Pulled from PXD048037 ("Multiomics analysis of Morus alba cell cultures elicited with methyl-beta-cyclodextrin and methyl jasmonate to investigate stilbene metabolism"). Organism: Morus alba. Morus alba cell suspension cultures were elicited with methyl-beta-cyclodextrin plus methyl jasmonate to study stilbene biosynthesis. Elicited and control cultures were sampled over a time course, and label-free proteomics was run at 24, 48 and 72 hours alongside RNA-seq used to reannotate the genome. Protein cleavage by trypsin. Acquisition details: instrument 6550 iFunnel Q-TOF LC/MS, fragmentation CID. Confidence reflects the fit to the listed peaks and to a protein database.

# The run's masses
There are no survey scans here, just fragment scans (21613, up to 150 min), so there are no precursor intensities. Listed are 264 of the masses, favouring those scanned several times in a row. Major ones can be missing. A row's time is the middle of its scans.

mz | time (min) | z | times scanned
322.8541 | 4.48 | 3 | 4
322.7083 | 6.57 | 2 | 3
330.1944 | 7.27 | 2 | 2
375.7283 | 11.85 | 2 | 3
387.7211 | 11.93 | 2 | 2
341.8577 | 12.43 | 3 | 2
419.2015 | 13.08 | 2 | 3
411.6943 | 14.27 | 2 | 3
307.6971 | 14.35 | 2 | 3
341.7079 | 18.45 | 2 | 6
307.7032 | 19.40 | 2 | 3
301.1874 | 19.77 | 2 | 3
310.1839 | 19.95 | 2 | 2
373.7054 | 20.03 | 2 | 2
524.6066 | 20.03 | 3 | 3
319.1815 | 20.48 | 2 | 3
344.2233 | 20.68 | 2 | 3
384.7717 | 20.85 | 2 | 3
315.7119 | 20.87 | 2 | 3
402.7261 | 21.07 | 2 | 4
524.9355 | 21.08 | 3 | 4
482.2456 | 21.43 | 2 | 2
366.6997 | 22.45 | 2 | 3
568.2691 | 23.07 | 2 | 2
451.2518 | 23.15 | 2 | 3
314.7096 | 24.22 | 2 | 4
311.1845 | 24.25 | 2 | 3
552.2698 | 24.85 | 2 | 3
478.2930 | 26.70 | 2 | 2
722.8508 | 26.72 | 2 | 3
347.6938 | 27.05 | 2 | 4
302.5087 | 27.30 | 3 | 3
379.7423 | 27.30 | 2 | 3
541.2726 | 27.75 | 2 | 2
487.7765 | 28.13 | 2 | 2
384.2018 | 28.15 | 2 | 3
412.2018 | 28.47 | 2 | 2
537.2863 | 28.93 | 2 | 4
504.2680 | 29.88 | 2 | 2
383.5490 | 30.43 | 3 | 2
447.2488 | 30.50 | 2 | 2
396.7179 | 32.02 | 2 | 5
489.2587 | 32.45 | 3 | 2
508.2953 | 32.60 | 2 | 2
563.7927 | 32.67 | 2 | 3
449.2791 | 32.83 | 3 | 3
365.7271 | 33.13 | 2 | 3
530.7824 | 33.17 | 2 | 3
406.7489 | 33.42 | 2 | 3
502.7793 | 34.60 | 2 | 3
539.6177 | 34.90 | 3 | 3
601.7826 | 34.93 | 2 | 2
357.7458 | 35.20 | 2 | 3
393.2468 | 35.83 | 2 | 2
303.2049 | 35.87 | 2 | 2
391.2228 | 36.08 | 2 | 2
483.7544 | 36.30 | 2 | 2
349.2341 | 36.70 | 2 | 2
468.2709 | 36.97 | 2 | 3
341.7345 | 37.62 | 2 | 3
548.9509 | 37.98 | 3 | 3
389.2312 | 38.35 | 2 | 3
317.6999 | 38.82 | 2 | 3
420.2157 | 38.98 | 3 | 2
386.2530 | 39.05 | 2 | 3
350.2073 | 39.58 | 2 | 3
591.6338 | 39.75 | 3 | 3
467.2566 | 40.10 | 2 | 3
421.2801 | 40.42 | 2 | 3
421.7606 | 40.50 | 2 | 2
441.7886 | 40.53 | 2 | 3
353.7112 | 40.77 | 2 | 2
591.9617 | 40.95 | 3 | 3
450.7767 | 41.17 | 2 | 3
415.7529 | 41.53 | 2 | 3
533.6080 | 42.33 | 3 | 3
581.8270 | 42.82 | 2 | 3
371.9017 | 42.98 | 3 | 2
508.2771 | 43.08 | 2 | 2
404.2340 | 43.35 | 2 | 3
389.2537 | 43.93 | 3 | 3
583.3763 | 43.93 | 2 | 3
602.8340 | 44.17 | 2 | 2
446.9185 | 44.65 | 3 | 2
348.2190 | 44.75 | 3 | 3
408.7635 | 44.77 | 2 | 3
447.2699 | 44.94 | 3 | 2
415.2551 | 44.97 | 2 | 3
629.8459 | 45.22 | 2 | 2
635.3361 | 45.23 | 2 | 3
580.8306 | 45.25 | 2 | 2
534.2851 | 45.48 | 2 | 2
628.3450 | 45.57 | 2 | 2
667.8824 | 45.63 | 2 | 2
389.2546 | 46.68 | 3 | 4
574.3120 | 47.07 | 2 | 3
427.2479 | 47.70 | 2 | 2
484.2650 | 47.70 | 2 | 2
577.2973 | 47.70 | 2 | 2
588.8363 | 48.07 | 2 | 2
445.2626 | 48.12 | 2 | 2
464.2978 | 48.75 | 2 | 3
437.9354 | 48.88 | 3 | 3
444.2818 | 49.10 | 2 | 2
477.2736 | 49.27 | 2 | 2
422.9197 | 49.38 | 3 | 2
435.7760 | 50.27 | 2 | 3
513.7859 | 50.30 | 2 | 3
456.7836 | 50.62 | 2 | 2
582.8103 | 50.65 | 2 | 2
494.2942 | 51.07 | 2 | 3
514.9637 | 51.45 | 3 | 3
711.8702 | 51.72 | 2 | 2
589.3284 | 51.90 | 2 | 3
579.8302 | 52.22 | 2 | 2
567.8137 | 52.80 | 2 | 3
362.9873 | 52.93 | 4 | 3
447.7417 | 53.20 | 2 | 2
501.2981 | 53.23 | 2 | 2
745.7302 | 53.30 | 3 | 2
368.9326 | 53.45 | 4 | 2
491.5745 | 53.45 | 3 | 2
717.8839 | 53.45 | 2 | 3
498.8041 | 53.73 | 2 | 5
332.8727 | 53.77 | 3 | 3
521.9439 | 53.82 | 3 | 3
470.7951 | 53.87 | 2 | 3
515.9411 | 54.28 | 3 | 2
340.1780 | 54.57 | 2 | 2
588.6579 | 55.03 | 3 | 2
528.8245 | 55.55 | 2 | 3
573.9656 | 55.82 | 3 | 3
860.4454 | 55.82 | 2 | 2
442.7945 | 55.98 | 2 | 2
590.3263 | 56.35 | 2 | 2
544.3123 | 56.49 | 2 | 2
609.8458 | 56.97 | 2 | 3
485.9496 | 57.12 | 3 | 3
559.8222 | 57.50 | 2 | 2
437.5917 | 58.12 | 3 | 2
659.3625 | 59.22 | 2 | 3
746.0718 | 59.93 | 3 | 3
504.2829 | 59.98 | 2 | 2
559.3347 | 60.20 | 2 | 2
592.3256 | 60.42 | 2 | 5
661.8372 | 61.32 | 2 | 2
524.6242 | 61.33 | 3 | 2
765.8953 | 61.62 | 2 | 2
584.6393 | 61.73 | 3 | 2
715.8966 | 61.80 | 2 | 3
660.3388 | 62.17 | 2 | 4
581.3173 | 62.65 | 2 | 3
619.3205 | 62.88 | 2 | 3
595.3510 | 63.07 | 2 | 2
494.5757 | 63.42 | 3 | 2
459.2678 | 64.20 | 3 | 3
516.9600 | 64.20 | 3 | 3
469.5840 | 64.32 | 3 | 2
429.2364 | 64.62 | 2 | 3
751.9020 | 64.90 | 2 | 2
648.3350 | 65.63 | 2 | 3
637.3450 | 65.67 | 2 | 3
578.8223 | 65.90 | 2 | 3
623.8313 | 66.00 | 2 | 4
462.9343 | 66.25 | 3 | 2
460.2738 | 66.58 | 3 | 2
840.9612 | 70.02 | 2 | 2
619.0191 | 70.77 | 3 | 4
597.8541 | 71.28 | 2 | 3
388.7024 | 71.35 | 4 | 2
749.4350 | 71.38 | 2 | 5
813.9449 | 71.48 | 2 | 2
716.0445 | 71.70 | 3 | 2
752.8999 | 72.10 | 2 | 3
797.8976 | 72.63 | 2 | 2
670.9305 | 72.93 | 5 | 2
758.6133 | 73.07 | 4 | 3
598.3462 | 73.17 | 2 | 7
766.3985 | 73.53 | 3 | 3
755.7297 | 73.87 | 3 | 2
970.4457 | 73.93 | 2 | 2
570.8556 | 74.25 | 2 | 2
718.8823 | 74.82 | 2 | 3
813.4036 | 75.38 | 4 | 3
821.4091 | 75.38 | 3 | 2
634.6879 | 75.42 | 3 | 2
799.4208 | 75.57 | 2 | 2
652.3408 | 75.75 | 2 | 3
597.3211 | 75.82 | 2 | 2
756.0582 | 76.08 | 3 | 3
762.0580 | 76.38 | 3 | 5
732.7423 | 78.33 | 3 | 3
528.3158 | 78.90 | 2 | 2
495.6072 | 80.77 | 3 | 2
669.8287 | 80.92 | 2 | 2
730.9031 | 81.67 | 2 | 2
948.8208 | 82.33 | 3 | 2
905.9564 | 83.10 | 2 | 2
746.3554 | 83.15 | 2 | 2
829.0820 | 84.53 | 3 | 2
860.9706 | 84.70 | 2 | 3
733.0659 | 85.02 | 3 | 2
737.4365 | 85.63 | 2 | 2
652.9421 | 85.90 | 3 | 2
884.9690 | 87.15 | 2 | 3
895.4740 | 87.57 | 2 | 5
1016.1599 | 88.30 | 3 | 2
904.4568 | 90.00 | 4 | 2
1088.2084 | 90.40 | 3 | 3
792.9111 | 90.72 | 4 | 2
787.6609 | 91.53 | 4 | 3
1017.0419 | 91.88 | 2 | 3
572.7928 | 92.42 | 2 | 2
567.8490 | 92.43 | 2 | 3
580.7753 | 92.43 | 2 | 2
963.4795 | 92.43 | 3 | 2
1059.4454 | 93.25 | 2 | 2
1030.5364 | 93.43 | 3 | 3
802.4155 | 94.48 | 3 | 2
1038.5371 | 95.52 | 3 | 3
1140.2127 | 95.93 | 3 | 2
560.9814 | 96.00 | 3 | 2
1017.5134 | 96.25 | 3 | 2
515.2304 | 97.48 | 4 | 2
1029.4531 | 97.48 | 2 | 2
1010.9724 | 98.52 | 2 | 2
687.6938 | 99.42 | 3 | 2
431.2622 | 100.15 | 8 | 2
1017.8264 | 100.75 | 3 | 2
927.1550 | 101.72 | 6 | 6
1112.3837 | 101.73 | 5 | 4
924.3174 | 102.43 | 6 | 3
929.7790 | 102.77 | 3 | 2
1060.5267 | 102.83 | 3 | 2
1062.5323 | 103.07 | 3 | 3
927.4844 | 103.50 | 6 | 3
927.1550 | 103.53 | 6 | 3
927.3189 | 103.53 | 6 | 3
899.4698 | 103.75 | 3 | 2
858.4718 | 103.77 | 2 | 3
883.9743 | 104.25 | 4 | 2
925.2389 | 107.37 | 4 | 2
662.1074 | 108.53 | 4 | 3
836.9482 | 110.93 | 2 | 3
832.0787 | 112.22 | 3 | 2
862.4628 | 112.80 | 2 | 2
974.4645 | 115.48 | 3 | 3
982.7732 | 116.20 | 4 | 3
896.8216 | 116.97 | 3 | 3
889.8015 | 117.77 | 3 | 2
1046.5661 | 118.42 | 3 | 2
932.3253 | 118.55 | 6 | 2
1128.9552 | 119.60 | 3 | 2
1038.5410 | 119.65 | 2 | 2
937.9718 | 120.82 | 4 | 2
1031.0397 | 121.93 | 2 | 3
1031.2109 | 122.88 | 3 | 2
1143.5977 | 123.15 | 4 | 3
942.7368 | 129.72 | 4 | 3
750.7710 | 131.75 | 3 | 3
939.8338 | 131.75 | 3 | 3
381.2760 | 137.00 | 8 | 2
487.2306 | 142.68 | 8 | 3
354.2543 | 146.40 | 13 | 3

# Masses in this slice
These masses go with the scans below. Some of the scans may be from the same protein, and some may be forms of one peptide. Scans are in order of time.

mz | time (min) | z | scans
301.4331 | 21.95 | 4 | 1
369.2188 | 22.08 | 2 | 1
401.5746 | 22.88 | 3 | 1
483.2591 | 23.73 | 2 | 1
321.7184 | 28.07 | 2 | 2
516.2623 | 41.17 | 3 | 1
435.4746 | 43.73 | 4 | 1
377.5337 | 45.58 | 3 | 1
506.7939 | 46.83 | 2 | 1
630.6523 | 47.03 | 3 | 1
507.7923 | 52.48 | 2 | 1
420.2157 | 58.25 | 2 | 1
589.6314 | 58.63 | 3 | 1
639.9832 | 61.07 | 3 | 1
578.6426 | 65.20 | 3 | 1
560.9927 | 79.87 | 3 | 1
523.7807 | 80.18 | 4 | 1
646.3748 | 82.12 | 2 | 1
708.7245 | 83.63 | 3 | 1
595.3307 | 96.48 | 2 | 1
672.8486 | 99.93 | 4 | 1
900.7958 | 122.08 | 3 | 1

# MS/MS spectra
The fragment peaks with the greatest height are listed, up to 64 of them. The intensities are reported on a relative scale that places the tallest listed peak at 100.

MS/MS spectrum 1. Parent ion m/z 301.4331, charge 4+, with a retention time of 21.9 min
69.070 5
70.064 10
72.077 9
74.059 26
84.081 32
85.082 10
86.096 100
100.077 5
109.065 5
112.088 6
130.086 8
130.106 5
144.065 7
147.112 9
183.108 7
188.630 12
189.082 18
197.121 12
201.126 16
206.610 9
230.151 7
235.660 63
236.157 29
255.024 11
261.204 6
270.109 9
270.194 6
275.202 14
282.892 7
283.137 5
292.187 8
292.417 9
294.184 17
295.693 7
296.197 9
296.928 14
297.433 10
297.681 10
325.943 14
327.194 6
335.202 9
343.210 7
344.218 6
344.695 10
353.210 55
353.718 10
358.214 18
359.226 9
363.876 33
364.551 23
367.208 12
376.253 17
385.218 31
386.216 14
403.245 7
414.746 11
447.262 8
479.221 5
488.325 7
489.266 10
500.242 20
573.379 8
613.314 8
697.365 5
Ion assignments: 74.059 is y1(2+); 84.081 is Imm-K-17; 86.096 is Imm-L/I; 112.088 is Imm-R-17; 130.086 is y1-17; 147.112 is y1; 188.630 is y3(2+); 270.194 is b2; 275.202 is y2; 295.693 is y5(2+); 296.928 is prec-18(4+); 344.695 is y6-17(2+); 353.210 is y6(2+); 359.226 is y3-17; 363.876 is y9(3+); 367.208 is b3-18; 376.253 is y3; 385.218 is b3; 500.242 is int. RDID; 613.314 is b5
Ranked matches:
1. LRDIDTITKK	high, 99%

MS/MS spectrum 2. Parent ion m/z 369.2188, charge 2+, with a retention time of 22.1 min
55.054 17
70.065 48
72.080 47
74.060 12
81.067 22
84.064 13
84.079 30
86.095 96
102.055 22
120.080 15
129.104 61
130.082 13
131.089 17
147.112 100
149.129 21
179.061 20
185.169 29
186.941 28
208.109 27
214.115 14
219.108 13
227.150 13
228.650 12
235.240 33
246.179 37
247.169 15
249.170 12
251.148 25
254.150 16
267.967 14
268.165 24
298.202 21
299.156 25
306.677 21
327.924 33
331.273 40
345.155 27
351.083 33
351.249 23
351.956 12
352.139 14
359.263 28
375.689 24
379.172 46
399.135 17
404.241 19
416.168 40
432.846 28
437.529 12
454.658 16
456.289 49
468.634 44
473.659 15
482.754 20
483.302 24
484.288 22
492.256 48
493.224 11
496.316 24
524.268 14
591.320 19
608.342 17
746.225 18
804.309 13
Ion assignments: 72.080 is Imm-V; 84.079 is Imm-K-17; 86.095 is Imm-L/I; 147.112 is y1; 214.115 is a3; 246.179 is y2; 298.202 is y5(2+); 359.263 is y3; 379.172 is b4; 492.256 is b5; 496.316 is y4; 591.320 is b6
Ranked matches:
1. [+27.9949]-GGVHIVK	medium, 75%

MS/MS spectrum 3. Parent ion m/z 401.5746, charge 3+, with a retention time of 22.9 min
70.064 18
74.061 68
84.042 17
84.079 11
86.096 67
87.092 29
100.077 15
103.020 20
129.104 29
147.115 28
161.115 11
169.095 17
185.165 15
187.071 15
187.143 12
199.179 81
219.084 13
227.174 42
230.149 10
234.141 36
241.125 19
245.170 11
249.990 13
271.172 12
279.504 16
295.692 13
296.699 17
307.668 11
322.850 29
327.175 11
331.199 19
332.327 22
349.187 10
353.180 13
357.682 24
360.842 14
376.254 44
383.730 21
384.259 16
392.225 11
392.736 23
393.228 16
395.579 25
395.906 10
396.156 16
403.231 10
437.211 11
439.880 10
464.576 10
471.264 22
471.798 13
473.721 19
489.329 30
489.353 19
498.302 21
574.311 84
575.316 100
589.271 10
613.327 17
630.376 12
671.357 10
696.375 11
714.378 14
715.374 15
Same neutral mass as scan 1, in a different charge state. The peaks in common include scan 1's b5, y1, y1(2+), y3 and y5(2+).
Ion assignments: 74.061 is y1(2+); 84.079 is Imm-K-17; 86.096 is Imm-L/I; 129.104 is y1-18; 147.115 is y1; 245.170 is y4(2+); 295.692 is y5(2+); 376.254 is y3; 395.579 is prec-18(3+); 395.906 is prec-17(3+); 498.302 is b4; 613.327 is b5; 696.375 is b6-18; 714.378 is b6
Ranked matches:
1. LRDIDTITKK	fairly high, 90%

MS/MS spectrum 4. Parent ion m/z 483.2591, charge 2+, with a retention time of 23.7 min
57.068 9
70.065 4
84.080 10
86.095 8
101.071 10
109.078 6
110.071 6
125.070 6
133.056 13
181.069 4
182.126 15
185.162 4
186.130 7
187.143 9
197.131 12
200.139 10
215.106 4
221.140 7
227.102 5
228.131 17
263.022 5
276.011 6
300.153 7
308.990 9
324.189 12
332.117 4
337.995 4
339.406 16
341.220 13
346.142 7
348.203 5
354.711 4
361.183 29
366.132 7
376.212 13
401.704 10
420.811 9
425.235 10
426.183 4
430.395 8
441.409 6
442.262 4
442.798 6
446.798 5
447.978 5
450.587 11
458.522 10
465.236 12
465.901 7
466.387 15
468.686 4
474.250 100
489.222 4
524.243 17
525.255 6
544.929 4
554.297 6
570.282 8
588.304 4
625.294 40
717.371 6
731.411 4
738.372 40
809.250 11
Ion assignments: 86.095 is Imm-L/I; 101.071 is a1; 200.139 is a2; 228.131 is b2; 324.189 is b3-17; 341.220 is b3; 361.183 is y3; 425.235 is b4-17; 442.262 is b4; 474.250 is prec-18(2+); 524.243 is y4; 588.304 is b5-17; 625.294 is y5; 738.372 is y6
Ranked matches:
1. QVLTYGER	fairly high, 95%

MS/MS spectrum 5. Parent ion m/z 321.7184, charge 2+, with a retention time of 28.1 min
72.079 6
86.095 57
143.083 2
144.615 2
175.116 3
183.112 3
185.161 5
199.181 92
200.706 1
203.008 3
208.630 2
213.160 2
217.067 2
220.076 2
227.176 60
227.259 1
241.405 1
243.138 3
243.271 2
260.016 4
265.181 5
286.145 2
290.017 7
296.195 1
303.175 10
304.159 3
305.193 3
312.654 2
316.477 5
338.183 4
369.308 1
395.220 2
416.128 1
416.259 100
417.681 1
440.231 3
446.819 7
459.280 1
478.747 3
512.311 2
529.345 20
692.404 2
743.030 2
Ion assignments: none
Ranked matches: unassigned

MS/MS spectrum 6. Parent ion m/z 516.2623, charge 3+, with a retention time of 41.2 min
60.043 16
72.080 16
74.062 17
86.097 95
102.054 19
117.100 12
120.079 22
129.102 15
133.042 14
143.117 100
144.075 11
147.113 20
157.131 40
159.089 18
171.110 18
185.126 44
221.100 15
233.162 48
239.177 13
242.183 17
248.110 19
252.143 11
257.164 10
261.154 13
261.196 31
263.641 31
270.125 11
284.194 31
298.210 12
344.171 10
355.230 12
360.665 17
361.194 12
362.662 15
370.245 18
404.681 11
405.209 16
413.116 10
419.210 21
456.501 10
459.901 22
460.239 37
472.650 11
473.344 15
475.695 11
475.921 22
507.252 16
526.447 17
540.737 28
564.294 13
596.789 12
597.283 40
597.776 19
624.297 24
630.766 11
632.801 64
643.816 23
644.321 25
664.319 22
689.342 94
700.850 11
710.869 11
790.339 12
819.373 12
Ion assignments: 60.043 is Imm-S; 86.097 is Imm-L/I; 102.054 is Imm-E; 120.079 is Imm-F; 129.102 is y1-18; 147.113 is y1; 159.089 is Imm-W; 233.162 is a2; 263.641 is b4(2+); 360.665 is y7(2+); 507.252 is b9(2+); 643.816 is y12(2+); 644.321 is y12(2+) 13C; 790.339 is y8-17
Ranked matches:
1. FLQHITSGEGSGWK	fairly high, 90%

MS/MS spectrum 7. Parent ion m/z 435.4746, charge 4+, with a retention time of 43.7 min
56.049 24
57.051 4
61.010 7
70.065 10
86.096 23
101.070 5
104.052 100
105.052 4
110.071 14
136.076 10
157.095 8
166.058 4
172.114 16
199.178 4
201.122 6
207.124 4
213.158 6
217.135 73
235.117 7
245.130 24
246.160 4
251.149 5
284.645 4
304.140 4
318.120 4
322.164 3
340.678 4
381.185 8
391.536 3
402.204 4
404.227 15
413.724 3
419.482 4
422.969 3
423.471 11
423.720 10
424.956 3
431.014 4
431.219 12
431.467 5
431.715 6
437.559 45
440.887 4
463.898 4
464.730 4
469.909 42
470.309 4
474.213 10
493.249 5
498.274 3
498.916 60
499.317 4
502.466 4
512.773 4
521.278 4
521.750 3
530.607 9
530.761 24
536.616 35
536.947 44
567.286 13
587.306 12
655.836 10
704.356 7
Ion assignments: 70.065 is Imm-P; 86.096 is Imm-L/I; 104.052 is Imm-M; 110.071 is Imm-H; 136.076 is Imm-Y; 201.122 is int. LS; 207.124 is int. PH-28; 217.135 is a2; 235.117 is int. PH; 245.130 is b2; 246.160 is y2; 251.149 is int. HI; 381.185 is y7(2+); 391.536 is b11(3+); 404.227 is y4; 431.219 is prec-17(4+); 431.467 is prec-17(4+) 13C; 431.715 is prec-17(4+) 13C2; 437.559 is y12(3+); 469.909 is y13(3+); 474.213 is y9(2+); 498.916 is y14(3+); 521.750 is y10-18(2+); 530.761 is y10(2+); 536.616 is y15(3+); 536.947 is y15(3+) 13C; 567.286 is y5; 587.306 is y11(2+); 655.836 is y12(2+); 704.356 is y6
Ranked matches:
1. MLSPHILGEGHYGTAR	high, 99%

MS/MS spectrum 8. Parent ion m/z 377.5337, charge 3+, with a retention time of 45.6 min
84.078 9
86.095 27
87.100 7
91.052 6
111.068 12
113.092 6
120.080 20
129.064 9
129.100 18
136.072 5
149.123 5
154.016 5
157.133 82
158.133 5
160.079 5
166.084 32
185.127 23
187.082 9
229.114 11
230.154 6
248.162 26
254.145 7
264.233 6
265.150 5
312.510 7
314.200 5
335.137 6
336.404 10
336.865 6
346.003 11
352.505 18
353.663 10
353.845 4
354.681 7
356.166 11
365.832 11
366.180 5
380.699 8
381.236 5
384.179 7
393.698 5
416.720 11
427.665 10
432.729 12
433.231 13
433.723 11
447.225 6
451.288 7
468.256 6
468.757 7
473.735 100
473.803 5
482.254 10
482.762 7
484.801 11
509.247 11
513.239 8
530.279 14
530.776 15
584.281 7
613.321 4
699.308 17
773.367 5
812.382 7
Ion assignments: 86.095 is Imm-L/I; 87.100 is Imm-L/I 13C; 120.080 is Imm-F; 157.133 is a2; 185.127 is b2; 230.154 is y2-18; 248.162 is y2; 380.699 is y6(2+); 447.225 is int. LDAF; 473.735 is y8(2+); 530.279 is y9(2+); 613.321 is y5
Ranked matches:
1. ALDAFHLDTK	fairly high, 95%

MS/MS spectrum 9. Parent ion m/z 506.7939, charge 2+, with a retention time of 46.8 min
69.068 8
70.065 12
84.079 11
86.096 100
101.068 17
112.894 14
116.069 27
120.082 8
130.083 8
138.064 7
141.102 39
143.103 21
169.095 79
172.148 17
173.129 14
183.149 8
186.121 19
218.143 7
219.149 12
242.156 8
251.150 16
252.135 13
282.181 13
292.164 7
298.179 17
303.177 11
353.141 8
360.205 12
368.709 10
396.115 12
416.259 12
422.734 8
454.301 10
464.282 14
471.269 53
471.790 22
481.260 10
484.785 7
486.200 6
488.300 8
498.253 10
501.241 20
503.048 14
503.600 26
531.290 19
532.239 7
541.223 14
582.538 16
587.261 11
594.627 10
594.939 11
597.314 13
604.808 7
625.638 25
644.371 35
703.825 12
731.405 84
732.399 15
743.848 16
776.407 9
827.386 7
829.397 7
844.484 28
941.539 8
Ion assignments: 70.065 is Imm-P; 86.096 is Imm-L/I; 141.102 is a2; 169.095 is b2; 282.181 is b3; 303.177 is y2; 416.259 is y3; 464.282 is b5-18; 471.269 is y8(2+); 531.290 is y4; 597.314 is b6; 644.371 is y5; 731.405 is y6; 844.484 is y7; 941.539 is y8
Ranked matches:
1. APISIDLQR	high, 99%

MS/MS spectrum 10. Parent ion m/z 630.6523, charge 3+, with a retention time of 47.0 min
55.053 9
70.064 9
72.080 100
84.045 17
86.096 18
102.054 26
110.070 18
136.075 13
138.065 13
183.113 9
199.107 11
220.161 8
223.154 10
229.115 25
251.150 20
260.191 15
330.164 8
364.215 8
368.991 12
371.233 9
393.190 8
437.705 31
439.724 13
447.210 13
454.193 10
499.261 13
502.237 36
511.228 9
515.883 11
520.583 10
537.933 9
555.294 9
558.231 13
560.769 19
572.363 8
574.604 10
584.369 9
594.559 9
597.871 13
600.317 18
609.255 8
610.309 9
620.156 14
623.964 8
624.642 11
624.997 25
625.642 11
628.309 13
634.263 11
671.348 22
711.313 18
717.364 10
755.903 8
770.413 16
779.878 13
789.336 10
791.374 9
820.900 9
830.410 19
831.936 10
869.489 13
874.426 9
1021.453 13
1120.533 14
Ion assignments: 72.080 is Imm-V; 84.045 is Imm-E-18; 86.096 is Imm-L/I; 102.054 is Imm-E; 110.070 is Imm-H; 136.075 is Imm-Y; 223.154 is a2; 251.150 is b2; 330.164 is int. TEV; 437.705 is b7-18(2+); 499.261 is y5; 502.237 is b8-18(2+); 511.228 is b8(2+); 560.769 is b9(2+); 600.317 is y6; 610.309 is b10(2+); 624.642 is prec-18(3+); 628.309 is b5; 671.348 is y7; 770.413 is y8; 791.374 is b6; 869.489 is y9; 874.426 is b7-18; 1021.453 is b8; 1120.533 is b9
Ranked matches:
1. HIETFYTEVVATHGSAK	high, 99%

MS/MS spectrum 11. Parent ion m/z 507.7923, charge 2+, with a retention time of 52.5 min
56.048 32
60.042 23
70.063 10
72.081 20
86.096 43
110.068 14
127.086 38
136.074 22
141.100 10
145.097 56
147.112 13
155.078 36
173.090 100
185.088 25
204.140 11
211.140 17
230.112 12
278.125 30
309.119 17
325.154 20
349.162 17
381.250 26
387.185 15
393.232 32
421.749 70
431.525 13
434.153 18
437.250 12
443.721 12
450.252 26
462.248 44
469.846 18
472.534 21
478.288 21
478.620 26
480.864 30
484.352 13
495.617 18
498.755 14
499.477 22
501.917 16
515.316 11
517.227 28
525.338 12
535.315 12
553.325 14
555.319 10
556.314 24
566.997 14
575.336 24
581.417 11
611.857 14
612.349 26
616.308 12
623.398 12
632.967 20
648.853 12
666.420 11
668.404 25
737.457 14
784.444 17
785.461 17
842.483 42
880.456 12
Ion assignments: 70.063 is Imm-P; 86.096 is Imm-L/I; 145.097 is a2; 155.078 is b2-18; 173.090 is b2; 230.112 is b3; 278.125 is y2; 349.162 is y3; 393.232 is y7(2+); 421.749 is y8(2+); 462.248 is y4; 525.338 is a6; 535.315 is b6-18; 553.325 is b6; 575.336 is y5; 666.420 is b7; 737.457 is b8; 785.461 is y7; 842.483 is y8
Ranked matches:
1. TAGPLIIACR	high, 98%

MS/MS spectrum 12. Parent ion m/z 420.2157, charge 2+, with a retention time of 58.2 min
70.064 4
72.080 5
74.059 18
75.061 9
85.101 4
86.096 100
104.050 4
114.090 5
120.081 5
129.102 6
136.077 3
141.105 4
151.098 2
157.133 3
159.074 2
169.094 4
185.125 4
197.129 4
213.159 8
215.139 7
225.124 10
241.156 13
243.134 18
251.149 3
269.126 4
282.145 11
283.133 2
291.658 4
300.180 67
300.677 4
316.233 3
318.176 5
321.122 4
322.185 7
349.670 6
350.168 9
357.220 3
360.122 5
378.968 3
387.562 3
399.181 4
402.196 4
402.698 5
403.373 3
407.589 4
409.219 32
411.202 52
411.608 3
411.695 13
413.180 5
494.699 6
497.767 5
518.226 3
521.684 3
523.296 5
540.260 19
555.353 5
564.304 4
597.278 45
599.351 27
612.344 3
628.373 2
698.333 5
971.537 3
Ion assignments: none
Ranked matches: no peptide assigned

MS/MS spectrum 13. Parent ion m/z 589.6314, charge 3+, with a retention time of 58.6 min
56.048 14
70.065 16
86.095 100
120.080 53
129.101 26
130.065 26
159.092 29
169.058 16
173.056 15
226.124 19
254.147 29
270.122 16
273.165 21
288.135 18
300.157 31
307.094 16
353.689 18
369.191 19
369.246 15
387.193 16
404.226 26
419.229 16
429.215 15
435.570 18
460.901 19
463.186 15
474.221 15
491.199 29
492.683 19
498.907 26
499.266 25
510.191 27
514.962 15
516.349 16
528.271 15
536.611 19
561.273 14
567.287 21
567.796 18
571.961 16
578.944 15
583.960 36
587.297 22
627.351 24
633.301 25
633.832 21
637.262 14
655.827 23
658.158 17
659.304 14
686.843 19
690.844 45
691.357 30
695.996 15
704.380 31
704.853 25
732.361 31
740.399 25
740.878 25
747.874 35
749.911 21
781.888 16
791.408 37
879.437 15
Ion assignments: 70.065 is Imm-P; 86.095 is Imm-L/I; 387.193 is y4-17; 404.226 is y4; 474.221 is y9(2+); 536.611 is y15(3+); 567.287 is y5; 583.960 is prec-17(3+); 587.297 is y11(2+); 655.827 is y12(2+); 747.874 is y14(2+)
Ranked matches:
1. [+27.9949]-MLSPHILGEGHYGTAR	very low, 30%

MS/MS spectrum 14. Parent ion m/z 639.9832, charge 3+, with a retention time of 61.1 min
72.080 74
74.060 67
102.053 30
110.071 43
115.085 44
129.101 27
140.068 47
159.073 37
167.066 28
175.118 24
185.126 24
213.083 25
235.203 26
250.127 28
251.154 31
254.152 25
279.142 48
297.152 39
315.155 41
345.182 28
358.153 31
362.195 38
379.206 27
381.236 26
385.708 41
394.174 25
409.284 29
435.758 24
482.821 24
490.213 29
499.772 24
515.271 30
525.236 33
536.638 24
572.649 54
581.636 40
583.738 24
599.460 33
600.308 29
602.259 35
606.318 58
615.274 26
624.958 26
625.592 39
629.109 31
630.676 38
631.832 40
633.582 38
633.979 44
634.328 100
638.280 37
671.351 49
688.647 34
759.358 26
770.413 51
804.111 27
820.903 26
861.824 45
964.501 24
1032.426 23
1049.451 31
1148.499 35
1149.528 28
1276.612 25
Relative to scan 10, this peptide measures about 27.99 Da heavier. The peaks in common include that scan's y6, y7 and y8. Moved by the same mass, divided by the ion's charge: that scan's b2 to 279.142, b8 to 1049.451, b8(2+) to 525.236.
Ion assignments: 72.080 is Imm-V; 74.060 is y1(2+); 102.053 is Imm-E; 110.071 is Imm-H; 129.101 is y1-18; 251.154 is a2; 279.142 is b2; 345.182 is y4-17; 385.708 is y8(2+); 499.772 is y10(2+); 525.236 is b8(2+); 600.308 is y6; 631.832 is y12(2+); 633.979 is prec-18(3+); 671.351 is y7; 770.413 is y8; 1049.451 is b8
Ranked matches:
1. [+27.9949]-HIETFYTEVVATHGSAK	low, 55%
2. HIET[+27.9949]FYTEVVATHGSAK	very low, 10%
Positional isomers that this scan does not fully resolve.

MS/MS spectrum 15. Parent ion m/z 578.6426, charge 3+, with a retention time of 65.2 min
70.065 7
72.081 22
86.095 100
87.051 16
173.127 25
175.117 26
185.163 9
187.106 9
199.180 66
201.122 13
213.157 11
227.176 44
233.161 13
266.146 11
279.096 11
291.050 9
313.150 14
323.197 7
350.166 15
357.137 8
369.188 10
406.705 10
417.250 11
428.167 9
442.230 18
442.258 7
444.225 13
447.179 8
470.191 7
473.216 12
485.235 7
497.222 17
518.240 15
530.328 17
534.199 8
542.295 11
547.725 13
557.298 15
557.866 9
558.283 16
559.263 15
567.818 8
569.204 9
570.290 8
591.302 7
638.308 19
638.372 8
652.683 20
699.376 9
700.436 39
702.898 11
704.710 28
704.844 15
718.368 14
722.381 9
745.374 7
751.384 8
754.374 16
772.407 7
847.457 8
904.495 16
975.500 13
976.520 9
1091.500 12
Ion assignments: 86.095 is Imm-L/I; 175.117 is y1; 199.180 is a2; 227.176 is b2; 417.250 is y3; 530.328 is y4; 700.436 is y6; 745.374 is y15-18(2+); 754.374 is y15(2+); 847.457 is y7; 904.495 is y8; 1091.500 is b12
Ranked matches:
1. LISDATASAGM[+15.9949]GLIELR	high, 99%

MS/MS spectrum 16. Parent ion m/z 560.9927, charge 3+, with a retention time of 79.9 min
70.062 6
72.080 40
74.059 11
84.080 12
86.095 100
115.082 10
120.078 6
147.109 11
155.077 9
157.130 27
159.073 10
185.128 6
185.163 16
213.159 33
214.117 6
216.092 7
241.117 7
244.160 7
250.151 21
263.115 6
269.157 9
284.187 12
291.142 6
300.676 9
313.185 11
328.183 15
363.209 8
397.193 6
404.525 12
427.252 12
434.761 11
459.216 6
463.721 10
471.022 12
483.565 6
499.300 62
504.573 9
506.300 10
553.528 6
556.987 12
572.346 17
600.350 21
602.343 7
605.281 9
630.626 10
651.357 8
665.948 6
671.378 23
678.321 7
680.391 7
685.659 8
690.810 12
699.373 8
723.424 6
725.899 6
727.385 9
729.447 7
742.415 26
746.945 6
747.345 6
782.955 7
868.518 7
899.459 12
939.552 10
Ion assignments: 70.062 is Imm-P; 72.080 is Imm-V; 74.059 is Imm-T; 86.095 is Imm-L/I; 185.163 is a2; 213.159 is b2; 214.117 is int. AAA; 250.151 is y5(2+); 300.676 is y6(2+); 328.183 is int. LVD; 427.252 is b4; 499.300 is y5; 600.350 is y6; 671.378 is y7; 725.899 is y16-18(2+); 742.415 is y8; 868.518 is b9; 939.552 is b10
Ranked matches:
1. VLVDIVSAAAAATPGLGR	fairly high, 90%

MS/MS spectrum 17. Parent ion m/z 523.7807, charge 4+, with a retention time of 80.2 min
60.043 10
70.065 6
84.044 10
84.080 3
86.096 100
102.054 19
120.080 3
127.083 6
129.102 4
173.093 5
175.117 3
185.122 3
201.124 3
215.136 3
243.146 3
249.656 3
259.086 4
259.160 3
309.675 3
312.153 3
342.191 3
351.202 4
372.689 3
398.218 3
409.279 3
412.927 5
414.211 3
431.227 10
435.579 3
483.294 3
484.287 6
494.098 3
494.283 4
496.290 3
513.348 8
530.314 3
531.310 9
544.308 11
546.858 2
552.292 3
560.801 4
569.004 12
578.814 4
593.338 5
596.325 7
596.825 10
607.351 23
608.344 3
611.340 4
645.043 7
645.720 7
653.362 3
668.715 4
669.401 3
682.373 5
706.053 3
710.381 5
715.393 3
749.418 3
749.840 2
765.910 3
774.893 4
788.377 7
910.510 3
Ion assignments: 70.065 is Imm-P; 84.044 is Imm-E-18; 84.080 is Imm-K-17; 86.096 is Imm-L/I; 102.054 is Imm-E; 120.080 is Imm-F; 129.102 is y1-18; 201.124 is int. SI; 243.146 is b3; 431.227 is b5; 435.579 is y11(3+); 496.290 is y8(2+); 544.308 is b6; 552.292 is y9-17(2+); 560.801 is y9(2+); 596.325 is y10(2+); 596.825 is y10(2+) 13C; 710.381 is y12(2+); 765.910 is y13-18(2+); 774.893 is y13(2+); 788.377 is b8
Ranked matches:
1. KGGTSIEDLAEKFPDMIIK	fairly high, 90%

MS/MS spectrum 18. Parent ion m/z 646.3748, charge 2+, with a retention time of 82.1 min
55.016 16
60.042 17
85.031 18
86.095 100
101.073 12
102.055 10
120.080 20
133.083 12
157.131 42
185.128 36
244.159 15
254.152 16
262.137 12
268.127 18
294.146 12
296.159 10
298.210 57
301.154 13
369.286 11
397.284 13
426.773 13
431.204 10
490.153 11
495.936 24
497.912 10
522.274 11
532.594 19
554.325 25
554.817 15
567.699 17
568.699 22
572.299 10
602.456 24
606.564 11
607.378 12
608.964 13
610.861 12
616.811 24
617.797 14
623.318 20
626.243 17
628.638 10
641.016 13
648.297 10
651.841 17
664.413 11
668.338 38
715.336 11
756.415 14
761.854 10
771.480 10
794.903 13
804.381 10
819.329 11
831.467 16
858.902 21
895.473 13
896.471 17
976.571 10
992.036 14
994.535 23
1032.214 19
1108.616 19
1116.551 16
Ion assignments: 86.095 is Imm-L/I; 120.080 is Imm-F; 157.131 is a2; 185.128 is b2; 294.146 is y2; 298.210 is b3; 369.286 is a4; 397.284 is b4; 554.325 is y10(2+); 607.378 is b6-17; 610.861 is y11(2+); 668.338 is y6; 771.480 is b7; 831.467 is y8-64; 895.473 is y8; 994.535 is y9
Ranked matches:
1. AILVNIFGGIM[+15.9949]K	high, 99%

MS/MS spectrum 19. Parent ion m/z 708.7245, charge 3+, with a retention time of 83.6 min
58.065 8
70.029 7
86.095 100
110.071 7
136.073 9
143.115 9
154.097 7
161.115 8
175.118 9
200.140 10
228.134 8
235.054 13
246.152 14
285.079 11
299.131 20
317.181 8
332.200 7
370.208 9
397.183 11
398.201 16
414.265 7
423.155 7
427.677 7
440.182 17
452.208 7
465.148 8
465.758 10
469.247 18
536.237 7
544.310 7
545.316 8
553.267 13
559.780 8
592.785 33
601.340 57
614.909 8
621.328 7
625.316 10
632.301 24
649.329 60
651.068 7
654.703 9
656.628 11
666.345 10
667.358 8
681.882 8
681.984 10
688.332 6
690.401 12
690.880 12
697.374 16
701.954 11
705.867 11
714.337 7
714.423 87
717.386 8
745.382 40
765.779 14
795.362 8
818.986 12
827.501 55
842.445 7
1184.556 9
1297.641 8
Ion assignments: 86.095 is Imm-L/I; 136.073 is Imm-Y; 200.140 is int. NL-28; 228.134 is int. NL; 246.152 is y2; 299.131 is b3; 370.208 is a4; 398.201 is b4; 414.265 is y8(2+); 452.208 is b5-17; 469.247 is b5; 544.310 is y5; 553.267 is int. PGGNNL; 601.340 is y6; 632.301 is b6; 681.882 is y14-17(2+); 690.401 is y14(2+); 714.423 is y7; 717.386 is a7; 745.382 is b7; 827.501 is y8; 842.445 is b8; 1184.556 is b12; 1297.641 is b13
Ranked matches:
1. SPNVAYLPGGNNLLLGLNAGR[+14.0157]	medium, 65%

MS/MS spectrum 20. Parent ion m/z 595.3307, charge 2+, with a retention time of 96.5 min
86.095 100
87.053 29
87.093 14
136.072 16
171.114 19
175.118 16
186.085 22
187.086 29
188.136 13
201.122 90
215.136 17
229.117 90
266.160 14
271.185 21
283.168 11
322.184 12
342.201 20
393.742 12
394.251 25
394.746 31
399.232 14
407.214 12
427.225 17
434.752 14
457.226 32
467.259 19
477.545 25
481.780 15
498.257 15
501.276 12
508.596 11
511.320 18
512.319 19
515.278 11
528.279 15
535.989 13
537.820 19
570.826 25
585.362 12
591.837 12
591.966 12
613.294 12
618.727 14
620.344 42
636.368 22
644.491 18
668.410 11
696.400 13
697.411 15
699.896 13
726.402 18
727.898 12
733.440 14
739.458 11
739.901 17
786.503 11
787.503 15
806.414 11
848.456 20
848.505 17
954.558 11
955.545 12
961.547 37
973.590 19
Ion assignments: 86.095 is Imm-L/I; 175.118 is y1; 201.122 is a2; 229.117 is b2; 322.184 is y2; 342.201 is b3; 457.226 is b4; 537.820 is y9(2+); 620.344 is y5; 733.440 is y6; 848.456 is y7; 961.547 is y8
Ranked matches:
1. DILDIANIFR	high, 99%

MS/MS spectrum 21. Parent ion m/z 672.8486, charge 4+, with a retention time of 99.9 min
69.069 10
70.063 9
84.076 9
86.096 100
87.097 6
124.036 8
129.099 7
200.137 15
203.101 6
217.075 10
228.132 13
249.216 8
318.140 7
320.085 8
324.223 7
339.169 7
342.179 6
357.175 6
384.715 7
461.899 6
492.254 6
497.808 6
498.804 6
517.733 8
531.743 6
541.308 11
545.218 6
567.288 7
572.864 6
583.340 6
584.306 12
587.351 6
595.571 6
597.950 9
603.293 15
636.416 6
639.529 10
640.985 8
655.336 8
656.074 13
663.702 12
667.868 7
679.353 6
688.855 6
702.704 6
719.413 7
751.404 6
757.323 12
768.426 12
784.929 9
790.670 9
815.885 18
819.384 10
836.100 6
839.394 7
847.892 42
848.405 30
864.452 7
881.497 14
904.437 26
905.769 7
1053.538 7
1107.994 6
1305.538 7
Ion assignments: 86.096 is Imm-L/I; 200.137 is a2; 228.132 is b2; 339.169 is b3-17; 357.175 is int. LQD; 567.288 is y10(2+); 584.306 is b5; 603.293 is y16(3+); 640.985 is y17(3+); 679.353 is y12-18(2+); 751.404 is b7-17; 768.426 is b7; 819.384 is y14(2+); 839.394 is y15-17(2+); 847.892 is y15(2+); 881.497 is b8; 904.437 is y16(2+)
Ranked matches:
1. NLQDIIAILGM[+15.9949]DELSEDDKLTVAR	fairly high, 90%

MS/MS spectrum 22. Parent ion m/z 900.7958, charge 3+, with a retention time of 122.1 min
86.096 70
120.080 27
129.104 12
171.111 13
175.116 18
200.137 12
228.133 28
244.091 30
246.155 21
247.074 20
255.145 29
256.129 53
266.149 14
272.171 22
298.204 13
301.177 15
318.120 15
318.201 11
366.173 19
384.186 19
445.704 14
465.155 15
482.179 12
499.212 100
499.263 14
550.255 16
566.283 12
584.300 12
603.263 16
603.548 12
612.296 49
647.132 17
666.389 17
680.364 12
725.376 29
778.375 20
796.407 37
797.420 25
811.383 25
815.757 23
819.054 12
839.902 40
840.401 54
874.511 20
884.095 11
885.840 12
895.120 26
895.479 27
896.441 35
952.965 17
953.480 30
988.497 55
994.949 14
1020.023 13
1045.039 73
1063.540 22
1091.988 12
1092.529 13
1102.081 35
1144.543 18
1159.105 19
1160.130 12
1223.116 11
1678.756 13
Ion assignments: 86.096 is Imm-L/I; 171.111 is int. LG; 175.116 is y1; 228.133 is a2; 244.091 is int. QD; 246.155 is y2; 247.074 is int. MD; 256.129 is b2; 366.173 is b3-18; 384.186 is b3; 482.179 is b4-17; 499.212 is b4; 584.300 is a5; 612.296 is b5; 725.376 is b6; 796.407 is b7; 811.383 is y14(2+); 815.757 is y22(3+); 839.902 is y15(2+); 840.401 is y15(2+) 13C; 895.120 is prec-17(3+); 896.441 is y16(2+); 952.965 is y17(2+); 988.497 is y18(2+); 1045.039 is y19(2+); 1159.105 is y21(2+); 1223.116 is y22(2+); 1678.756 is y15
Ranked matches:
1. [+27.9949]-NLQDIIAILGMDELSEDDKLTVAR	very low, 35%

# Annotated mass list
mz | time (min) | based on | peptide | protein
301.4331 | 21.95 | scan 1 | LRDIDTITKK | ATP synthase subunit O (W9QMG5)
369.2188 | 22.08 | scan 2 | [+27.9949]-GGVHIVK (uncertain) | Succinate--CoA ligase [ADP-forming] subunit beta, mitochondrial (W9R0G6), if the peptide is right
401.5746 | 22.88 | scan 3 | LRDIDTITKK | ATP synthase subunit O (W9QMG5)
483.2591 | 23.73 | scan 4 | QVLTYGER | Complex III subunit II (W9RH22)
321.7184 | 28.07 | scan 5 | unknown | -
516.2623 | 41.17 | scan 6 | FLQHITSGEGSGWK | dynamin GTPase (W9SHM5)
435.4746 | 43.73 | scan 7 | MLSPHILGEGHYGTAR | ATP synthase subunit beta (W9R2H6)
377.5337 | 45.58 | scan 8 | ALDAFHLDTK | Serine hydroxymethyltransferase (W9SNS7)
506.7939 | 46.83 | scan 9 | APISIDLQR | dynamin GTPase (W9SHM5)
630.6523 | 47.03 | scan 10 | HIETFYTEVVATHGSAK | Pectin acetylesterase (W9SIN9)
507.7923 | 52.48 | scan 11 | TAGPLIIACR | Succinate--CoA ligase [ADP-forming] subunit beta, mitochondrial (W9R0G6)
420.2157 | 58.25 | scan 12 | unknown | -
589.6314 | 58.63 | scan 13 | [+27.9949]-MLSPHILGEGHYGTAR (only a guess) | ATP synthase subunit beta (W9R2H6), if the peptide is right
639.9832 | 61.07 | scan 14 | [+27.9949]-HIETFYTEVVATHGSAK (uncertain) | Pectin acetylesterase (W9SIN9), if the peptide is right
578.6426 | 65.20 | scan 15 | LISDATASAGM[+15.9949]GLIELR | Prohibitin (W9S8G3)
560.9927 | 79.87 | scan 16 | VLVDIVSAAAAATPGLGR | dynamin GTPase (W9SHM5)
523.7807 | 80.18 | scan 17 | KGGTSIEDLAEKFPDMIIK | Succinate--CoA ligase [ADP-forming] subunit beta, mitochondrial (W9R0G6)
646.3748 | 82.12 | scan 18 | AILVNIFGGIM[+15.9949]K | Succinate--CoA ligase [ADP-forming] subunit beta, mitochondrial (W9R0G6)
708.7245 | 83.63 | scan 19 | SPNVAYLPGGNNLLLGLNAGR[+14.0157] (uncertain) | Prohibitin (W9S8G3), if the peptide is right
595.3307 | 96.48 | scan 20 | DILDIANIFR | Acetolactate synthase small subunit (W9RQN9)
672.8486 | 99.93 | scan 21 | NLQDIIAILGM[+15.9949]DELSEDDKLTVAR | ATP synthase subunit beta (W9R2H6)
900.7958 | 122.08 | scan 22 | [+27.9949]-NLQDIIAILGMDELSEDDKLTVAR (only a guess) | ATP synthase subunit beta (W9R2H6), if the peptide is right

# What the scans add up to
- Scans 6, 9 and 16: 3 peptides of dynamin GTPase (L484_012638, W9SHM5, Morus notabilis). These scans cover residues 75-83, 352-365 and 438-455 of its 925 residues.
- Scans 7 and 21: 2 peptides of ATP synthase subunit beta (L484_025862, W9R2H6, Morus notabilis). These scans cover residues 433-448 and 459-482 of its 555 residues. Scans 13 and 22 may belong here too.
- Scans 11, 17 and 18: 3 peptides of Succinate--CoA ligase [ADP-forming] subunit beta, mitochondrial (L484_005931, W9R0G6, Morus notabilis). These scans cover residues 153-181 and 348-359 of its 422 residues. Scan 2 may belong here too.